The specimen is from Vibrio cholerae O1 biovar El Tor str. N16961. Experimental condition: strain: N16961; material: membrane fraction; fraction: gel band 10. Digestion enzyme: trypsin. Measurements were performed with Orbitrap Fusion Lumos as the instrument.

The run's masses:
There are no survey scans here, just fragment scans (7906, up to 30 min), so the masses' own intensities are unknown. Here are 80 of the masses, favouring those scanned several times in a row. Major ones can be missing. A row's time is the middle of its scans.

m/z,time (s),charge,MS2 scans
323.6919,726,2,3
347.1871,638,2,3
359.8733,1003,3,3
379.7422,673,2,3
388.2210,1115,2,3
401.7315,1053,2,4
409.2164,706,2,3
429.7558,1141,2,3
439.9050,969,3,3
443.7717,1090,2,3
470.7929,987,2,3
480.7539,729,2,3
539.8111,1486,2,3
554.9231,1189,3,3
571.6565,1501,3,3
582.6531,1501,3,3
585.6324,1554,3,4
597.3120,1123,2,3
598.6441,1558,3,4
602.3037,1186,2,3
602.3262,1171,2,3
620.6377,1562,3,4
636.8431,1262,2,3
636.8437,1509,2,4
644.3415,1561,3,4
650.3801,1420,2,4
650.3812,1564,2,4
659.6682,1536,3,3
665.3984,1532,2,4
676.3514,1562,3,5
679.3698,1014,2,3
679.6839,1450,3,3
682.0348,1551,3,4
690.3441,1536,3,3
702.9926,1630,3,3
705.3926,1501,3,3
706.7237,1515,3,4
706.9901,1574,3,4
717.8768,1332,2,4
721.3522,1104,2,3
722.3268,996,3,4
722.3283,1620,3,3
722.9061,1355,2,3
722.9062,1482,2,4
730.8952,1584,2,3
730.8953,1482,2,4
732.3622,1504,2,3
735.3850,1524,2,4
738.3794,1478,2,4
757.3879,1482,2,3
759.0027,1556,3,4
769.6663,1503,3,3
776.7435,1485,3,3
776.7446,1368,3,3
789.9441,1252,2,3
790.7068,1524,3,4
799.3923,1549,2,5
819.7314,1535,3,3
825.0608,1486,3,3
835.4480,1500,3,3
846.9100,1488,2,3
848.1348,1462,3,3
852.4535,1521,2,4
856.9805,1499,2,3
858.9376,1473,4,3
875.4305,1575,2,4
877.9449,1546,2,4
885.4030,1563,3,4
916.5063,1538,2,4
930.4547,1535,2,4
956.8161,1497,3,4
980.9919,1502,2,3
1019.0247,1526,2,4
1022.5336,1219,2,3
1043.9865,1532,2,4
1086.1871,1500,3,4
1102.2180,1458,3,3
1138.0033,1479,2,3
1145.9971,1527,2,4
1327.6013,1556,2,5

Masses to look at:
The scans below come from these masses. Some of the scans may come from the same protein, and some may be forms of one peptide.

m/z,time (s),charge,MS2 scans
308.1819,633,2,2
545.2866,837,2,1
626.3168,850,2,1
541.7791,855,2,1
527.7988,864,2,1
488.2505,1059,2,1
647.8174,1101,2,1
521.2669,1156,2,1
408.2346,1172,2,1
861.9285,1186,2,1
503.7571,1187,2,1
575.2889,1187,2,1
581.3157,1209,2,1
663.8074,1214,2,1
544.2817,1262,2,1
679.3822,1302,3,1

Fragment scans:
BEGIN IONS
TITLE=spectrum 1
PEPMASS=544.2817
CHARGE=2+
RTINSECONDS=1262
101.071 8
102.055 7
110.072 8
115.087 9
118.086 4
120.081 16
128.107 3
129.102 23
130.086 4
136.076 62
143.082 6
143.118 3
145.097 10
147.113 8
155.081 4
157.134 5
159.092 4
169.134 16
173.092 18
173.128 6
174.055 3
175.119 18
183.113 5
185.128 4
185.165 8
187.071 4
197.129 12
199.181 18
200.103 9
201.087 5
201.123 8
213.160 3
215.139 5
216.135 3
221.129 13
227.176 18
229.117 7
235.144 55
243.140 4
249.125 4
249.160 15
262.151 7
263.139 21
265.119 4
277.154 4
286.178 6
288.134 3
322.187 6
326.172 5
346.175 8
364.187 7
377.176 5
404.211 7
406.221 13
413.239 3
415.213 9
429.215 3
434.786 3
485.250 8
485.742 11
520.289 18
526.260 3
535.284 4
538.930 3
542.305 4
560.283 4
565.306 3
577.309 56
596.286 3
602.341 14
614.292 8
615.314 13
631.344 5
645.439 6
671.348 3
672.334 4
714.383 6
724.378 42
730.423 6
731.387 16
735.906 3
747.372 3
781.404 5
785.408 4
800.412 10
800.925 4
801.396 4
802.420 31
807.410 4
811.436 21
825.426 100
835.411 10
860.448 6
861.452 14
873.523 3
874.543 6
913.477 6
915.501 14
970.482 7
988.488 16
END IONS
Peak labels: 175.119: y1 +R | 322.187: y2 +F | 520.289: y4 +PT | 577.309: y5 +G | 724.378: y6 +F | 825.426: y7 +T | 988.488: y8 +Y | 263.139: b2 +VY | 364.187: b3 +T | 560.283: y5-NH3 | 807.410: y7-H2O | 404.211: y7-H2O++ | 970.482: y8-H2O | 485.742: y8-H2O++ | 346.175: b3-H2O | 235.144: a2 | 155.081: internal GP | 221.129: internal TF-CO | 249.125: internal TF | 265.119: internal YT | 120.081: F immonium | 136.076: Y immonium
Candidates:
- VYTFGPTFR (almost certain, 99%)
Source protein: Asparagine--tRNA ligase (asnS, Q9KSF9)

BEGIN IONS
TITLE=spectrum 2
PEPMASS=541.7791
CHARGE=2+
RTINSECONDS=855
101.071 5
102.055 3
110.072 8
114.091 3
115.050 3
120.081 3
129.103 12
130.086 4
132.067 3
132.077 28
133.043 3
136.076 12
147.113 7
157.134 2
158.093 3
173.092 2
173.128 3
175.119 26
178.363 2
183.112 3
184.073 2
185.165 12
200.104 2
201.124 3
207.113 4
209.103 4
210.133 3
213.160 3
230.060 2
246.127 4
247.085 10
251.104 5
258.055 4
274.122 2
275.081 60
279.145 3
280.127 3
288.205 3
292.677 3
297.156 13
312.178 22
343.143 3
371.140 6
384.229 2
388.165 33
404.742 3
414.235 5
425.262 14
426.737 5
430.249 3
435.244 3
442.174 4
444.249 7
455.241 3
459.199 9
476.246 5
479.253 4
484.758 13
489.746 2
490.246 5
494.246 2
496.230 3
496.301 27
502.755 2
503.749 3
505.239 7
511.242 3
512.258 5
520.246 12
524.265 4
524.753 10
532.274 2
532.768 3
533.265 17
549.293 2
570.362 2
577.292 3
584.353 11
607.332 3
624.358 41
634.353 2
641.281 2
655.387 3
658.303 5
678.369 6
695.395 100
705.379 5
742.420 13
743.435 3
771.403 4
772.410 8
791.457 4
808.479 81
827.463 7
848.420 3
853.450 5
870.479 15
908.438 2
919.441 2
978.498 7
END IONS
Peak labels: 175.119: y1 +R | 312.178: y2 +H | 425.262: y3 +I | 496.301: y4 +A | 624.358: y5 +Q | 695.395: y6 +A | 808.479: y7 +L | 404.742: y7++ | 484.758: y8++ +C(cam) | 275.081: b2 +NC(cam) | 388.165: b3 +L | 459.199: b4 +A | 658.303: b6 +QA | 908.438: b8 +IH | 158.093: y1-NH3 | 607.332: y5-NH3 | 678.369: y6-NH3 | 791.457: y7-NH3 | 476.246: y8-NH3++ | 258.055: b2-NH3 | 371.140: b3-NH3 | 442.174: b4-NH3 | 247.085: a2 | 533.265: prec-NH3++ | 200.104: internal AQ | 246.127: internal C(cam)L-CO | 274.122: internal C(cam)L | 101.071: Q immonium | 110.072: H immonium | 133.043: C(cam) immonium
Candidates:
- NC(cam)LAQAIHR (almost certain, 99%)
Source protein: Asparagine--tRNA ligase (asnS, Q9KSF9)

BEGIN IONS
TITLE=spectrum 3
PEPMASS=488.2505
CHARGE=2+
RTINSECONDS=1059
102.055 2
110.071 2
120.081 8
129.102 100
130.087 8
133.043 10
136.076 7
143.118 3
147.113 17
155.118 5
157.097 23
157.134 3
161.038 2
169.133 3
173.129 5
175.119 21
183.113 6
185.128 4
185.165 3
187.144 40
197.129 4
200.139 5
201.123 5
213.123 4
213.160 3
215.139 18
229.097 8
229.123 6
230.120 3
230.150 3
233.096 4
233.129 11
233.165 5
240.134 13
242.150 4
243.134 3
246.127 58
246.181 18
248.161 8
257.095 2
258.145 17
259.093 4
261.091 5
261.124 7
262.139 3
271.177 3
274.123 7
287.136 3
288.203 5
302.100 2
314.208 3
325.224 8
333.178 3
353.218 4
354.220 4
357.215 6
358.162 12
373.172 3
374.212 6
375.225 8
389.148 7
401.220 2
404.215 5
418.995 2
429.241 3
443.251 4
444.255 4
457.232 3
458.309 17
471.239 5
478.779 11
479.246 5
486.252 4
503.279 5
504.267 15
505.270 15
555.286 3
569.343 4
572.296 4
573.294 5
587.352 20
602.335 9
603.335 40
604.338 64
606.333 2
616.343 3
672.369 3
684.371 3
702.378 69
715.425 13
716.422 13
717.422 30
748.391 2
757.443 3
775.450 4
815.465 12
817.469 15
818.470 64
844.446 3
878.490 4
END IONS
Peak labels: 175.119: y1 +R | 288.203: y2 +I | 458.309: y4 +GI | 587.352: y5 +E | 702.378: y6 +D | 815.465: y7 +L | 274.123: b2 +C(cam)L | 389.148: b3 +D | 271.177: y2-NH3 | 569.343: y5-H2O | 684.371: y6-H2O | 133.043: a1 | 246.127: a2 | 479.246: prec-H2O++ | 302.100: internal DEG | 358.162: internal LDE | 102.055: E immonium
Candidates:
- C(cam)LDEGIIR (almost certain, 99%)
Source protein: Fatty acid oxidation complex subunit alpha (fadJ, Q9KT58)
Further peaks fit a co-eluting peptide: GVTLVEEVK (2+), giving 147.113: y1 | 157.097: b2 | 246.181: y2 | 258.145: b3 | 375.225: y3 | 504.267: y4 | 603.335: y5 | 716.422: y6 | 817.469: y7

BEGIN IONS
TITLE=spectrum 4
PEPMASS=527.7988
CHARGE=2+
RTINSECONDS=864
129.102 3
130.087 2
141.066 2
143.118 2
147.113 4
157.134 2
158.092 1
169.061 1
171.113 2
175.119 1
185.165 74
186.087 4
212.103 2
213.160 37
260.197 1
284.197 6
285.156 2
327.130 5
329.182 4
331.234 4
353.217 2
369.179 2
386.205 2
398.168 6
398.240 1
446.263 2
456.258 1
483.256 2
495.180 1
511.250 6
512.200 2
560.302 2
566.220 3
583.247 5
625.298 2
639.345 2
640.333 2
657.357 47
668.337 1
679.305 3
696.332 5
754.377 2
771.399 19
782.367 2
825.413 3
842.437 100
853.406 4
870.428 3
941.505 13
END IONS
Peak labels: 147.113: y1 +K | 260.197: y2 +I | 331.234: y3 +A | 446.263: y4 +D | 560.302: y5 +N | 657.357: y6 +P | 329.182: y6++ | 771.399: y7 +N | 386.205: y7++ | 842.437: y8 +A | 941.505: y9 +V | 213.160: b2 +IV | 284.197: b3 +A | 398.240: b4 +N | 129.102: y1-H2O | 130.087: y1-NH3 | 639.345: y6-H2O | 640.333: y6-NH3 | 754.377: y7-NH3 | 825.413: y8-NH3 | 185.165: a2 | 143.118: internal VA-CO | 158.092: internal AN-CO | 171.113: internal VA | 186.087: internal AN | 212.103: internal NP | 285.156: internal VAN | 327.130: internal PND | 398.168: internal PNDA | 511.250: internal PNDAI
Candidates:
- IVANPNDAIK (almost certain, 99%)
Source protein: Cholera toxin transcriptional activator (toxR, P15795)

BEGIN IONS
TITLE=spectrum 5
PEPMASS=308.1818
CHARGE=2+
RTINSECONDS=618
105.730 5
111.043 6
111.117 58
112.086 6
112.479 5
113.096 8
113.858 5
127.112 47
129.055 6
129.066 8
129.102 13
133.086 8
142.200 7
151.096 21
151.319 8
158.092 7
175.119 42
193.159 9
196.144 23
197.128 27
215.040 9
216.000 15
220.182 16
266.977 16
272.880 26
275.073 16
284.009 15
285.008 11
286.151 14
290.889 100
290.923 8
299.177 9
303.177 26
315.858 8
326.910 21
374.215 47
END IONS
Peak labels: none
Candidates: no peptide assigned

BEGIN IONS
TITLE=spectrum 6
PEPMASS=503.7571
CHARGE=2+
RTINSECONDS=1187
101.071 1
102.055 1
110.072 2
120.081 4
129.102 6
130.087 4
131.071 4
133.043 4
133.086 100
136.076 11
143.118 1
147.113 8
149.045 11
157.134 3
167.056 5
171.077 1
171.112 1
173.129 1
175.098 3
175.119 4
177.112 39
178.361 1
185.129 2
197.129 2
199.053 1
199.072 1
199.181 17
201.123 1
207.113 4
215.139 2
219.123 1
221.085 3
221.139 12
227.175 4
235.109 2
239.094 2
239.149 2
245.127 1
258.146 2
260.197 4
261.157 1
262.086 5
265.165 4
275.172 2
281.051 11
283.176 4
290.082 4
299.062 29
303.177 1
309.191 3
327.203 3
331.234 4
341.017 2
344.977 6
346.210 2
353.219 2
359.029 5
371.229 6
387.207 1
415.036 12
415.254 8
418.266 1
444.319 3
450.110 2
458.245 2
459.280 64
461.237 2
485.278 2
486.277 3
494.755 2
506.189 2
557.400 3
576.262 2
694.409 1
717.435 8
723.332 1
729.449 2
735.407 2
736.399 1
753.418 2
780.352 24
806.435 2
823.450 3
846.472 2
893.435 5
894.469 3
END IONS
Peak labels: 147.113: y1 +K | 260.197: y2 +L | 331.234: y3 +A | 444.319: y4 +L | 557.400: y5 +L | 717.435: y6 +C(cam) | 846.472: y7 +E | 290.082: b2 +C(cam)E | 450.110: b3 +C(cam) | 129.102: y1-H2O | 130.087: y1-NH3 | 133.043: a1 | 262.086: a2 | 494.755: prec-H2O++ | 102.055: E immonium
Candidates:
- C(cam)EC(cam)LLALK (highly likely, 90%)
Source protein: Delta 1-pyrroline-5-carboxylate dehydrogenase domain protein (VC_A1072, Q9KKN0)

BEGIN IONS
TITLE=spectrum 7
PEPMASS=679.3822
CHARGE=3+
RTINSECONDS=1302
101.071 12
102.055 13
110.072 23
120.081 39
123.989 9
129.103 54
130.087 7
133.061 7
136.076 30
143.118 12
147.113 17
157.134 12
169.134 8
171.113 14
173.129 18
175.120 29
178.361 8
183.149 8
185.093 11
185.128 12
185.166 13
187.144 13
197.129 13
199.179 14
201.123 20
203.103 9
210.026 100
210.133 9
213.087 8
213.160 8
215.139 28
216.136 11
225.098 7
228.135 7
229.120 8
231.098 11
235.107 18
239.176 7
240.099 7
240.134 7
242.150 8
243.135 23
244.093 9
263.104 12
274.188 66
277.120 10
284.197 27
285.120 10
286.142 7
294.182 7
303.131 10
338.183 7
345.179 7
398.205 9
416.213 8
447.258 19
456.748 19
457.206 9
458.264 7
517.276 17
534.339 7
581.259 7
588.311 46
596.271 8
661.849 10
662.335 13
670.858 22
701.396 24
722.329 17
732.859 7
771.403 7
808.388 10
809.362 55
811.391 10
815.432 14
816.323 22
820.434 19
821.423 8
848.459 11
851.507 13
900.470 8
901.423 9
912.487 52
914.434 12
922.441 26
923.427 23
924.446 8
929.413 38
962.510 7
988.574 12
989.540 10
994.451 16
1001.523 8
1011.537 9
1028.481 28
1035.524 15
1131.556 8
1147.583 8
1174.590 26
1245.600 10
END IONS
Peak labels: 175.120: y1 +R | 274.188: y2 +V | 517.276: y5 +GAD | 588.311: y6 +A | 701.396: y7 +I | 848.459: y8 +F | 962.510: y9 +N | 1174.590: y11 +PD | 820.434: y15++ | 171.113: b2 +GL | 284.197: b3 +I | 534.339: b5 +IH | 143.118: a2 | 242.150: internal IAG | 244.093: internal GAD | 286.142: internal ADV | 338.183: internal IHS | 110.072: H immonium | 120.081: F immonium
Candidates:
- GLIIHSLKPDNFIAGADVR (almost certain, 99%)
Source protein: Fatty acid oxidation complex subunit alpha (fadJ, Q9KT58)

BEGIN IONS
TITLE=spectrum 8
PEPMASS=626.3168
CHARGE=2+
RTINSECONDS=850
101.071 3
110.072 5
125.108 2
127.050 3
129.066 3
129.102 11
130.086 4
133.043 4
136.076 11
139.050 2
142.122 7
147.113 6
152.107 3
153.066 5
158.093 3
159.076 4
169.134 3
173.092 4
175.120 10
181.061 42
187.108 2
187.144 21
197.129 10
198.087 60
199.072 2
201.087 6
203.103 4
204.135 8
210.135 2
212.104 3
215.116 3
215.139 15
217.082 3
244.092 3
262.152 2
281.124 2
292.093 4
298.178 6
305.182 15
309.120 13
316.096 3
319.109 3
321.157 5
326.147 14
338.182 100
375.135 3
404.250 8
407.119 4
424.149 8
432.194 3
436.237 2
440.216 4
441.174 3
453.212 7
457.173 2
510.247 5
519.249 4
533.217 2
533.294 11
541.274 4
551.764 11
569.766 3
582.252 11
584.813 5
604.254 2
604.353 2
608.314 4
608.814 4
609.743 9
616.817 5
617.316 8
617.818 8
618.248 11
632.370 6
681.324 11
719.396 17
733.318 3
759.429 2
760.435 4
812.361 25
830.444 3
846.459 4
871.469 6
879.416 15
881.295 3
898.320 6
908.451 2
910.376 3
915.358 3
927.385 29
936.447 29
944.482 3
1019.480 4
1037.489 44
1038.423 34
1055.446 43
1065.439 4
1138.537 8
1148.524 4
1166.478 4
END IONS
Peak labels: 147.113: y1 +K | 204.135: y2 +G | 305.182: y3 +T | 404.250: y4 +V | 533.294: y5 +E | 632.370: y6 +V | 719.396: y7 +S | 879.416: y8 +C(cam) | 440.216: y8++ | 936.447: y9 +G | 1037.489: y10 +T | 519.249: y10++ | 1138.537: y11 +T | 569.766: y11++ | 215.139: b2 +LT | 129.102: y1-H2O | 130.086: y1-NH3 | 187.108: y2-NH3 | 1019.480: y10-H2O | 510.247: y10-H2O++ | 197.129: b2-H2O | 298.178: b3-H2O | 187.144: a2 | 617.316: prec-H2O++ | 319.109: internal TGC(cam) | 133.043: C(cam) immonium | 617.818: prec-H2O++ isotope
Candidates:
- LTTGC(cam)SVEVTGK (almost certain, 99%)
Source protein: Asparagine--tRNA ligase (asnS, Q9KSF9)

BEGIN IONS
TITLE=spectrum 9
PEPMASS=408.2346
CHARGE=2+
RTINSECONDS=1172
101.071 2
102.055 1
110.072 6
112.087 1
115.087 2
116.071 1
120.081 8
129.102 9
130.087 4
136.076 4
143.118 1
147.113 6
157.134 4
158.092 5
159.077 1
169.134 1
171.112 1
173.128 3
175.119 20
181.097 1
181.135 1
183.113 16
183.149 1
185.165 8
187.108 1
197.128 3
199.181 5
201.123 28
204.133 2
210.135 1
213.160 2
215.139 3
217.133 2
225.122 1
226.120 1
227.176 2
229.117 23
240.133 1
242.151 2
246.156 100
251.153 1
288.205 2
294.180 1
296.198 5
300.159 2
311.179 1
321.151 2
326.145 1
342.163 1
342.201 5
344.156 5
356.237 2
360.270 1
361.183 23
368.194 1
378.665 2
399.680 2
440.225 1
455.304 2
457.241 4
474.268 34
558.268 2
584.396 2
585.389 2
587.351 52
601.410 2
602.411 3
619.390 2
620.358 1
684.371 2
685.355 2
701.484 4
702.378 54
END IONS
Peak labels: 175.119: y1 +R | 246.156: y2 +A | 361.183: y3 +D | 474.268: y4 +L | 587.351: y5 +I | 294.180: y5++ | 702.378: y6 +D | 229.117: b2 +LD | 342.201: b3 +I | 158.092: y1-NH3 | 344.156: y3-NH3 | 457.241: y4-NH3 | 684.371: y6-H2O | 685.355: y6-NH3 | 201.123: a2 | 199.181: internal IL-CO | 227.176: internal IL | 112.087: R-NH3 immonium
Candidates:
- LDILDAR (almost certain, 99%)
Source protein: Asparagine--tRNA ligase (asnS, Q9KSF9)

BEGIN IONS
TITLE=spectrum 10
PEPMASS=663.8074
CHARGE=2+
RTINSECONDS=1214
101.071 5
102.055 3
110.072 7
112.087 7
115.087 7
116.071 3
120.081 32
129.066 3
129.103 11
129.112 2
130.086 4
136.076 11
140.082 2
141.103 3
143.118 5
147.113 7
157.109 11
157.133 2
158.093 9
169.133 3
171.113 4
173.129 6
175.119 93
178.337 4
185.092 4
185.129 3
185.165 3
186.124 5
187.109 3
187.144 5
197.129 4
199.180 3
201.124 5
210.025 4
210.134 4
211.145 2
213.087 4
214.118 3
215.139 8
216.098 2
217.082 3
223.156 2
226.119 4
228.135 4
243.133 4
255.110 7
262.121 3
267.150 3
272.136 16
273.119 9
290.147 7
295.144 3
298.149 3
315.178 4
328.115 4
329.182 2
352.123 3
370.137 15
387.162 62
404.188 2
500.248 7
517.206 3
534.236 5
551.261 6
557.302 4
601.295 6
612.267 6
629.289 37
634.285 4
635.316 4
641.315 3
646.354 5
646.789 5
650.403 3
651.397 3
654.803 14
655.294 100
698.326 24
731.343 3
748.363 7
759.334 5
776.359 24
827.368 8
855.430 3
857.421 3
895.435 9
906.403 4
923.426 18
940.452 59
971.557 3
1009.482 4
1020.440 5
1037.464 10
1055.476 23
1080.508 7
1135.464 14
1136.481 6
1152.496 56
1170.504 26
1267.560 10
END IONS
Peak labels: 175.119: y1 +R | 290.147: y2 +D | 404.188: y3 +N | 551.261: y4 +F | 698.326: y5 +F | 827.368: y6 +E | 940.452: y7 +L | 1055.476: y8 +D | 1170.504: y9 +D | 272.136: b2 +RD | 387.162: b3 +D | 500.248: b4 +L | 629.289: b5 +E | 776.359: b6 +F | 923.426: b7 +F | 1037.464: b8 +N | 1152.496: b9 +D | 157.109: y1-H2O | 158.093: y1-NH3 | 273.119: y2-NH3 | 534.236: y4-NH3 | 255.110: b2-NH3 | 370.137: b3-NH3 | 612.267: b5-NH3 | 759.334: b6-NH3 | 906.403: b7-NH3 | 1020.440: b8-NH3 | 1135.464: b9-NH3 | 129.112: a1 | 601.295: a5 | 748.363: a6 | 895.435: a7 | 654.803: prec-H2O++ | 655.294: prec-NH3++ | 215.139: internal LE-CO | 243.133: internal LE | 262.121: internal FN | 267.150: internal FF-CO | 295.144: internal FF | 102.055: E immonium | 112.087: R-NH3 immonium | 120.081: F immonium
Candidates:
- RDDLEFFNDR (almost certain, 99%)
Source protein: Asparagine--tRNA ligase (asnS, Q9KSF9)

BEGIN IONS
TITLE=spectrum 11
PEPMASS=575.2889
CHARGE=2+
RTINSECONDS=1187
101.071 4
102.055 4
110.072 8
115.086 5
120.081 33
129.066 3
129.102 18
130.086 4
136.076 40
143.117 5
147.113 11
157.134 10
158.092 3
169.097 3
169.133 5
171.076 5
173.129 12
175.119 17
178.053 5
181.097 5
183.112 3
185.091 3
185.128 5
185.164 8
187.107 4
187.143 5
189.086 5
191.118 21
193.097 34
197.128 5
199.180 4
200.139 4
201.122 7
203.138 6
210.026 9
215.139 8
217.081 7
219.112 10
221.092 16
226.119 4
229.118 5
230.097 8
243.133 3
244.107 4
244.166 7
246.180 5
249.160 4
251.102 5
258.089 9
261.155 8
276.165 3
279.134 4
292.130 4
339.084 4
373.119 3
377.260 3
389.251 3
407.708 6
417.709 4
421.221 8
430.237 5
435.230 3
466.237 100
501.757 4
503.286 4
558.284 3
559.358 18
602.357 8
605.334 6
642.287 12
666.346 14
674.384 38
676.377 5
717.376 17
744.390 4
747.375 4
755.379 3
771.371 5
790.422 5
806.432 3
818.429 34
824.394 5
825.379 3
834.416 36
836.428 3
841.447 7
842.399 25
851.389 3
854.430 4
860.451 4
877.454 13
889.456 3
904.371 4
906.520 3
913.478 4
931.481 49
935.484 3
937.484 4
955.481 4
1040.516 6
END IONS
Peak labels: 175.119: y1 +R | 276.165: y2 +T | 389.251: y3 +L | 559.358: y5 +GL | 674.384: y6 +D | 834.416: y7 +C(cam) | 417.709: y7++ | 466.237: y8++ +P | 501.757: y9++ +A | 219.112: b2 +FA | 158.092: y1-NH3 | 191.118: a2 | 373.119: internal PC(cam)D | 120.081: F immonium
Candidates:
- FAPC(cam)DGLLTR (almost certain, 99%)
Source protein: Fatty acid oxidation complex subunit alpha (fadJ, Q9KT58)

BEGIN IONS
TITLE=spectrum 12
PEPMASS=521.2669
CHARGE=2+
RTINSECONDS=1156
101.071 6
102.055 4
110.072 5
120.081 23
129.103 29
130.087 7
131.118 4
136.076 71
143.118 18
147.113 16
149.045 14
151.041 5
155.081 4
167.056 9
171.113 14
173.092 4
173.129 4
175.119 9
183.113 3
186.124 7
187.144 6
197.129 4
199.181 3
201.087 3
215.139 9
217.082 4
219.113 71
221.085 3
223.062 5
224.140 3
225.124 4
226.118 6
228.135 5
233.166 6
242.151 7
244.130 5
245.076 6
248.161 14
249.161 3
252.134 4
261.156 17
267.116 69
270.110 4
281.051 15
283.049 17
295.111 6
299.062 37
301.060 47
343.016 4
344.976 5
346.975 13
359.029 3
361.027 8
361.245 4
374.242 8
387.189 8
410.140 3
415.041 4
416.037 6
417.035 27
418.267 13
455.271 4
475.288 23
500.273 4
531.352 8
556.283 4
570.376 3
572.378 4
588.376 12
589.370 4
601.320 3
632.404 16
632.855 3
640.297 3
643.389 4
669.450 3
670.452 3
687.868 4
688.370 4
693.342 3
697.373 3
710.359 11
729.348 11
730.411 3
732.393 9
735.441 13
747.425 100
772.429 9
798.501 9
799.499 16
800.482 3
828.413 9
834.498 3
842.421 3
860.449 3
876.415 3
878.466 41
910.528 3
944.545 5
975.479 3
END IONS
Peak labels: 147.113: y1 +K | 248.161: y2 +T | 361.245: y3 +L | 418.267: y4 +G | 531.352: y5 +L | 632.404: y6 +T | 747.425: y7 +D | 878.466: y8 +M | 295.111: b2 +YM | 410.140: b3 +D | 129.103: y1-H2O | 130.087: y1-NH3 | 860.449: y8-H2O | 267.116: a2 | 387.189: internal DTLG | 136.076: Y immonium
Candidates:
- YMDTLGLTK (almost certain, 99%)
Source protein: Fatty acid oxidation complex subunit alpha (fadJ, Q9KT58)
Further peaks fit a co-eluting peptide: VAEGKDEVFITLNK (3+), giving 171.113: b2 | 261.156: y2 | 374.242: y3 | 475.288: y4 | 588.376: y5 | 735.441: y6 | 828.413: b8 | 975.479: b9

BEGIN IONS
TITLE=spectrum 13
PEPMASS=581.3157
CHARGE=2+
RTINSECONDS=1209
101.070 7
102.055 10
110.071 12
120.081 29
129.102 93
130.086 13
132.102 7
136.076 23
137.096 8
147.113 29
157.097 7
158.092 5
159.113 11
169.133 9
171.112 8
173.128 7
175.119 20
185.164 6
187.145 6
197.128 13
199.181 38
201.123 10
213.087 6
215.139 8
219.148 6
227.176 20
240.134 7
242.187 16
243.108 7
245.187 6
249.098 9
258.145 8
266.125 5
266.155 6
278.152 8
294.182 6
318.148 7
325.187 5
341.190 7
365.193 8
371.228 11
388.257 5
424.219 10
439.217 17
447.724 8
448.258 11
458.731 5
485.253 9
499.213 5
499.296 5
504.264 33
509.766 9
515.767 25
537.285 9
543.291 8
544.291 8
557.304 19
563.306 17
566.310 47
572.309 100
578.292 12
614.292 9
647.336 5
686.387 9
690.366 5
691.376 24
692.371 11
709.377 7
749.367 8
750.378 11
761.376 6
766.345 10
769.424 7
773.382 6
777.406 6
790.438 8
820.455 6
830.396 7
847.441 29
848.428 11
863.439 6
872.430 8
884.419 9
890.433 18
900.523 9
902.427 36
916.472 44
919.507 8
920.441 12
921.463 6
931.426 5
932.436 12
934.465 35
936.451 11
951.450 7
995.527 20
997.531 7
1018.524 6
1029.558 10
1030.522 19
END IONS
Peak labels: none
Candidates: unknown

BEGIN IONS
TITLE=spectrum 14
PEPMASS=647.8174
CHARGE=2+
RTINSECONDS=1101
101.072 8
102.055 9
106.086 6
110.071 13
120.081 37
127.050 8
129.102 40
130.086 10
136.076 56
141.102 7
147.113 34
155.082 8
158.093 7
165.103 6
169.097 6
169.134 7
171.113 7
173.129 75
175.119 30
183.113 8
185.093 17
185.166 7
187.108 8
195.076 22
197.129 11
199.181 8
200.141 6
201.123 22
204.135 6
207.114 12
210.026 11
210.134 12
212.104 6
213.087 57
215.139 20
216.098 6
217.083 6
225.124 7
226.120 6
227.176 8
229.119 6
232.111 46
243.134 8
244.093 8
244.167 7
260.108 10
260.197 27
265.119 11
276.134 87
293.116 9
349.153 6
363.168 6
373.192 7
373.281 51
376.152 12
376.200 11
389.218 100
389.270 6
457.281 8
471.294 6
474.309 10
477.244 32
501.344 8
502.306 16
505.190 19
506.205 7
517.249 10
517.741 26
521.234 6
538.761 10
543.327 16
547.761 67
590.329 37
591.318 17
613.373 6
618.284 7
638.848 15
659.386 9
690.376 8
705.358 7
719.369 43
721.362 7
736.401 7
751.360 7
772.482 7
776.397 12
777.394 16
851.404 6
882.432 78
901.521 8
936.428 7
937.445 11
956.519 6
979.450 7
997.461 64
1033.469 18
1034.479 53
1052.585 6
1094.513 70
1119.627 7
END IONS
Peak labels: 175.119: y1 +R | 376.200: y3 +NS | 477.244: y4 +T | 590.329: y5 +L | 719.369: y6 +E | 882.432: y7 +Y | 997.461: y8 +D | 1094.513: y9 +P | 547.761: y9++ | 201.123: b2 +SL | 158.093: y1-NH3 | 979.450: y8-H2O | 538.761: y9-H2O++ | 183.113: b2-H2O | 173.129: a2 | 376.152: internal PDY | 505.190: internal PDYE | 102.055: E immonium | 136.076: Y immonium
Candidates:
- SLPDYELTNSR (almost certain, 99%)
Source protein: Lipid A biosynthesis acyltransferase (lpxL, Q9KVD3)

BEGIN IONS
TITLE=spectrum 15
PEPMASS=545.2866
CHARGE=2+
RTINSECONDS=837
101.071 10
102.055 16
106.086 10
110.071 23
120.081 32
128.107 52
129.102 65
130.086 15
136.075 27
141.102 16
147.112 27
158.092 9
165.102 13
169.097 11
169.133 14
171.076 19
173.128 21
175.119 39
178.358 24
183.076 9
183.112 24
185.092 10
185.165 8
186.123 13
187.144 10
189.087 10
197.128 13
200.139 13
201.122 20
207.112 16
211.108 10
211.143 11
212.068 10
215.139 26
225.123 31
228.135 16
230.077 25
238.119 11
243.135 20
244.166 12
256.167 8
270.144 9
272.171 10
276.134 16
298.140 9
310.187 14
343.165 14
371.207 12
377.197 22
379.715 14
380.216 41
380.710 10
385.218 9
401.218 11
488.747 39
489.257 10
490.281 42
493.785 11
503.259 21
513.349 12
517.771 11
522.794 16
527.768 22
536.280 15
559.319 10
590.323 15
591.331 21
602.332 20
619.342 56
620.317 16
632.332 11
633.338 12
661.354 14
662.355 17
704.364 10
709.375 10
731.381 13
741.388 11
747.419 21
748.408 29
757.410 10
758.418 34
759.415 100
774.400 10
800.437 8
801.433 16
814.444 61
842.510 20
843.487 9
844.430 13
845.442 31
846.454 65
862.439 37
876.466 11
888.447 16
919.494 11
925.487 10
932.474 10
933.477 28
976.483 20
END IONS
Peak labels: 175.119: y1 +R | 377.197: y3 +AM | 490.281: y4 +I | 747.419: y6 +KE | 862.439: y7 +D | 976.483: y8 +N | 488.747: y8++ | 228.135: b2 +LN | 343.165: b3 +D | 158.092: y1-NH3 | 844.430: y7-H2O | 211.108: b2-NH3 | 200.139: a2 | 536.280: prec-H2O++ | 102.055: E immonium
Candidates:
- LNDKEIAMR (highly likely, 90%)
Source protein: Fatty acid oxidation complex subunit alpha (fadJ, Q9KT58)

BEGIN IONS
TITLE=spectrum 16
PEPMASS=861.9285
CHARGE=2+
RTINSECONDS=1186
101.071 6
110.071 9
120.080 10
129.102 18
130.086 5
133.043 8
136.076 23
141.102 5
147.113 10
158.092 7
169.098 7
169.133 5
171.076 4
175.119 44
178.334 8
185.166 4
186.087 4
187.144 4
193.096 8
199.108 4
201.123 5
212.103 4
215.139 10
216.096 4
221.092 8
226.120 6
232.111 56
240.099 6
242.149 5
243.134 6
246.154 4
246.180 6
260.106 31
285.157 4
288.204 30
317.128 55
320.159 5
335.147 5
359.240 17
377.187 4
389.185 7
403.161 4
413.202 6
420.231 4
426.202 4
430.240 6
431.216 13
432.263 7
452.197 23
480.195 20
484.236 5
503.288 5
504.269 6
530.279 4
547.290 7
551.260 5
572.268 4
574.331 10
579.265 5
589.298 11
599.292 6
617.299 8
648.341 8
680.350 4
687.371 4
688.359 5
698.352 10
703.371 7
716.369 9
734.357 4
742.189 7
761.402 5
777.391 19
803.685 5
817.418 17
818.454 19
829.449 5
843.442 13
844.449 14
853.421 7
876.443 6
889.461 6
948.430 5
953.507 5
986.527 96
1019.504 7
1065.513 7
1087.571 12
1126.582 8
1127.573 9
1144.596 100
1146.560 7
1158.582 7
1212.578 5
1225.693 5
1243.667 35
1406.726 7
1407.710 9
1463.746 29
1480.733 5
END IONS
Peak labels: 175.119: y1 +R | 503.288: y4 +TIN | 574.331: y5 +A | 703.371: y6 +E | 986.527: y9 +PSV | 1087.571: y10 +T | 1144.596: y11 +G | 1243.667: y12 +V | 1406.726: y13 +Y | 1463.746: y14 +G | 260.106: b2 +C(cam)V | 317.128: b3 +G | 480.195: b4 +Y | 579.265: b5 +V | 158.092: y1-NH3 | 1126.582: y11-H2O | 1127.573: y11-NH3 | 133.043: a1 | 232.111: a2 | 452.197: a4 | 853.421: prec-NH3++ | 187.144: internal TI-CO | 193.096: internal GY-CO | 199.108: internal TP | 215.139: internal TI | 221.092: internal GY | 320.159: internal VGY | 413.202: internal PSVE | 136.076: Y immonium
Candidates:
- C(cam)VGYVGTPSVEATINR (almost certain, 98%)
Source protein: Delta 1-pyrroline-5-carboxylate dehydrogenase domain protein (VC_A1072, Q9KKN0)

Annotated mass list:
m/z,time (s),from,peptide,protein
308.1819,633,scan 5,not assigned,-
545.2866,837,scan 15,LNDKEIAMR,fadJ
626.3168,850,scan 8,LTTGC(cam)SVEVTGK,asnS
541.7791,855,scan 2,NC(cam)LAQAIHR,asnS
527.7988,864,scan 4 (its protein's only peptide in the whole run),IVANPNDAIK,toxR (rests on one peptide)
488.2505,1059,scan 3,C(cam)LDEGIIR,fadJ
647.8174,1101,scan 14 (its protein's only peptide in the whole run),SLPDYELTNSR,lpxL (rests on one peptide)
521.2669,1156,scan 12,YMDTLGLTK,fadJ
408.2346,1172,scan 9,LDILDAR,asnS
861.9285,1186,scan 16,C(cam)VGYVGTPSVEATINR,Delta 1-pyrroline-5-carboxylate dehydrogenase domain protein (Q9KKN0)
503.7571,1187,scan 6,C(cam)EC(cam)LLALK,Delta 1-pyrroline-5-carboxylate dehydrogenase domain protein (Q9KKN0)
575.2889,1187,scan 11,FAPC(cam)DGLLTR,fadJ
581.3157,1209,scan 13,not assigned,-
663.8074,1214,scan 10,RDDLEFFNDR,asnS
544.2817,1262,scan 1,VYTFGPTFR,asnS
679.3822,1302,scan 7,GLIIHSLKPDNFIAGADVR,fadJ

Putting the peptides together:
- Scans 1, 2, 8, 9 and 10: 5 peptides of Asparagine--tRNA ligase (asnS, Q9KSF9). These scans cover residues 68-79, 142-150, 226-234, 282-291 and 400-406 of its 466 residues.
- Scans 3, 7, 11, 12 and 15: 5 peptides of Fatty acid oxidation complex subunit alpha (fadJ, Q9KT58). These scans cover residues 55-73, 614-622, 634-641, 666-674 and 690-699 of its 708 residues.
- Scans 6 and 16: 2 peptides of Delta 1-pyrroline-5-carboxylate dehydrogenase domain protein (VC_A1072, Q9KKN0). These scans cover residues 27-34 and 157-172 of its 232 residues.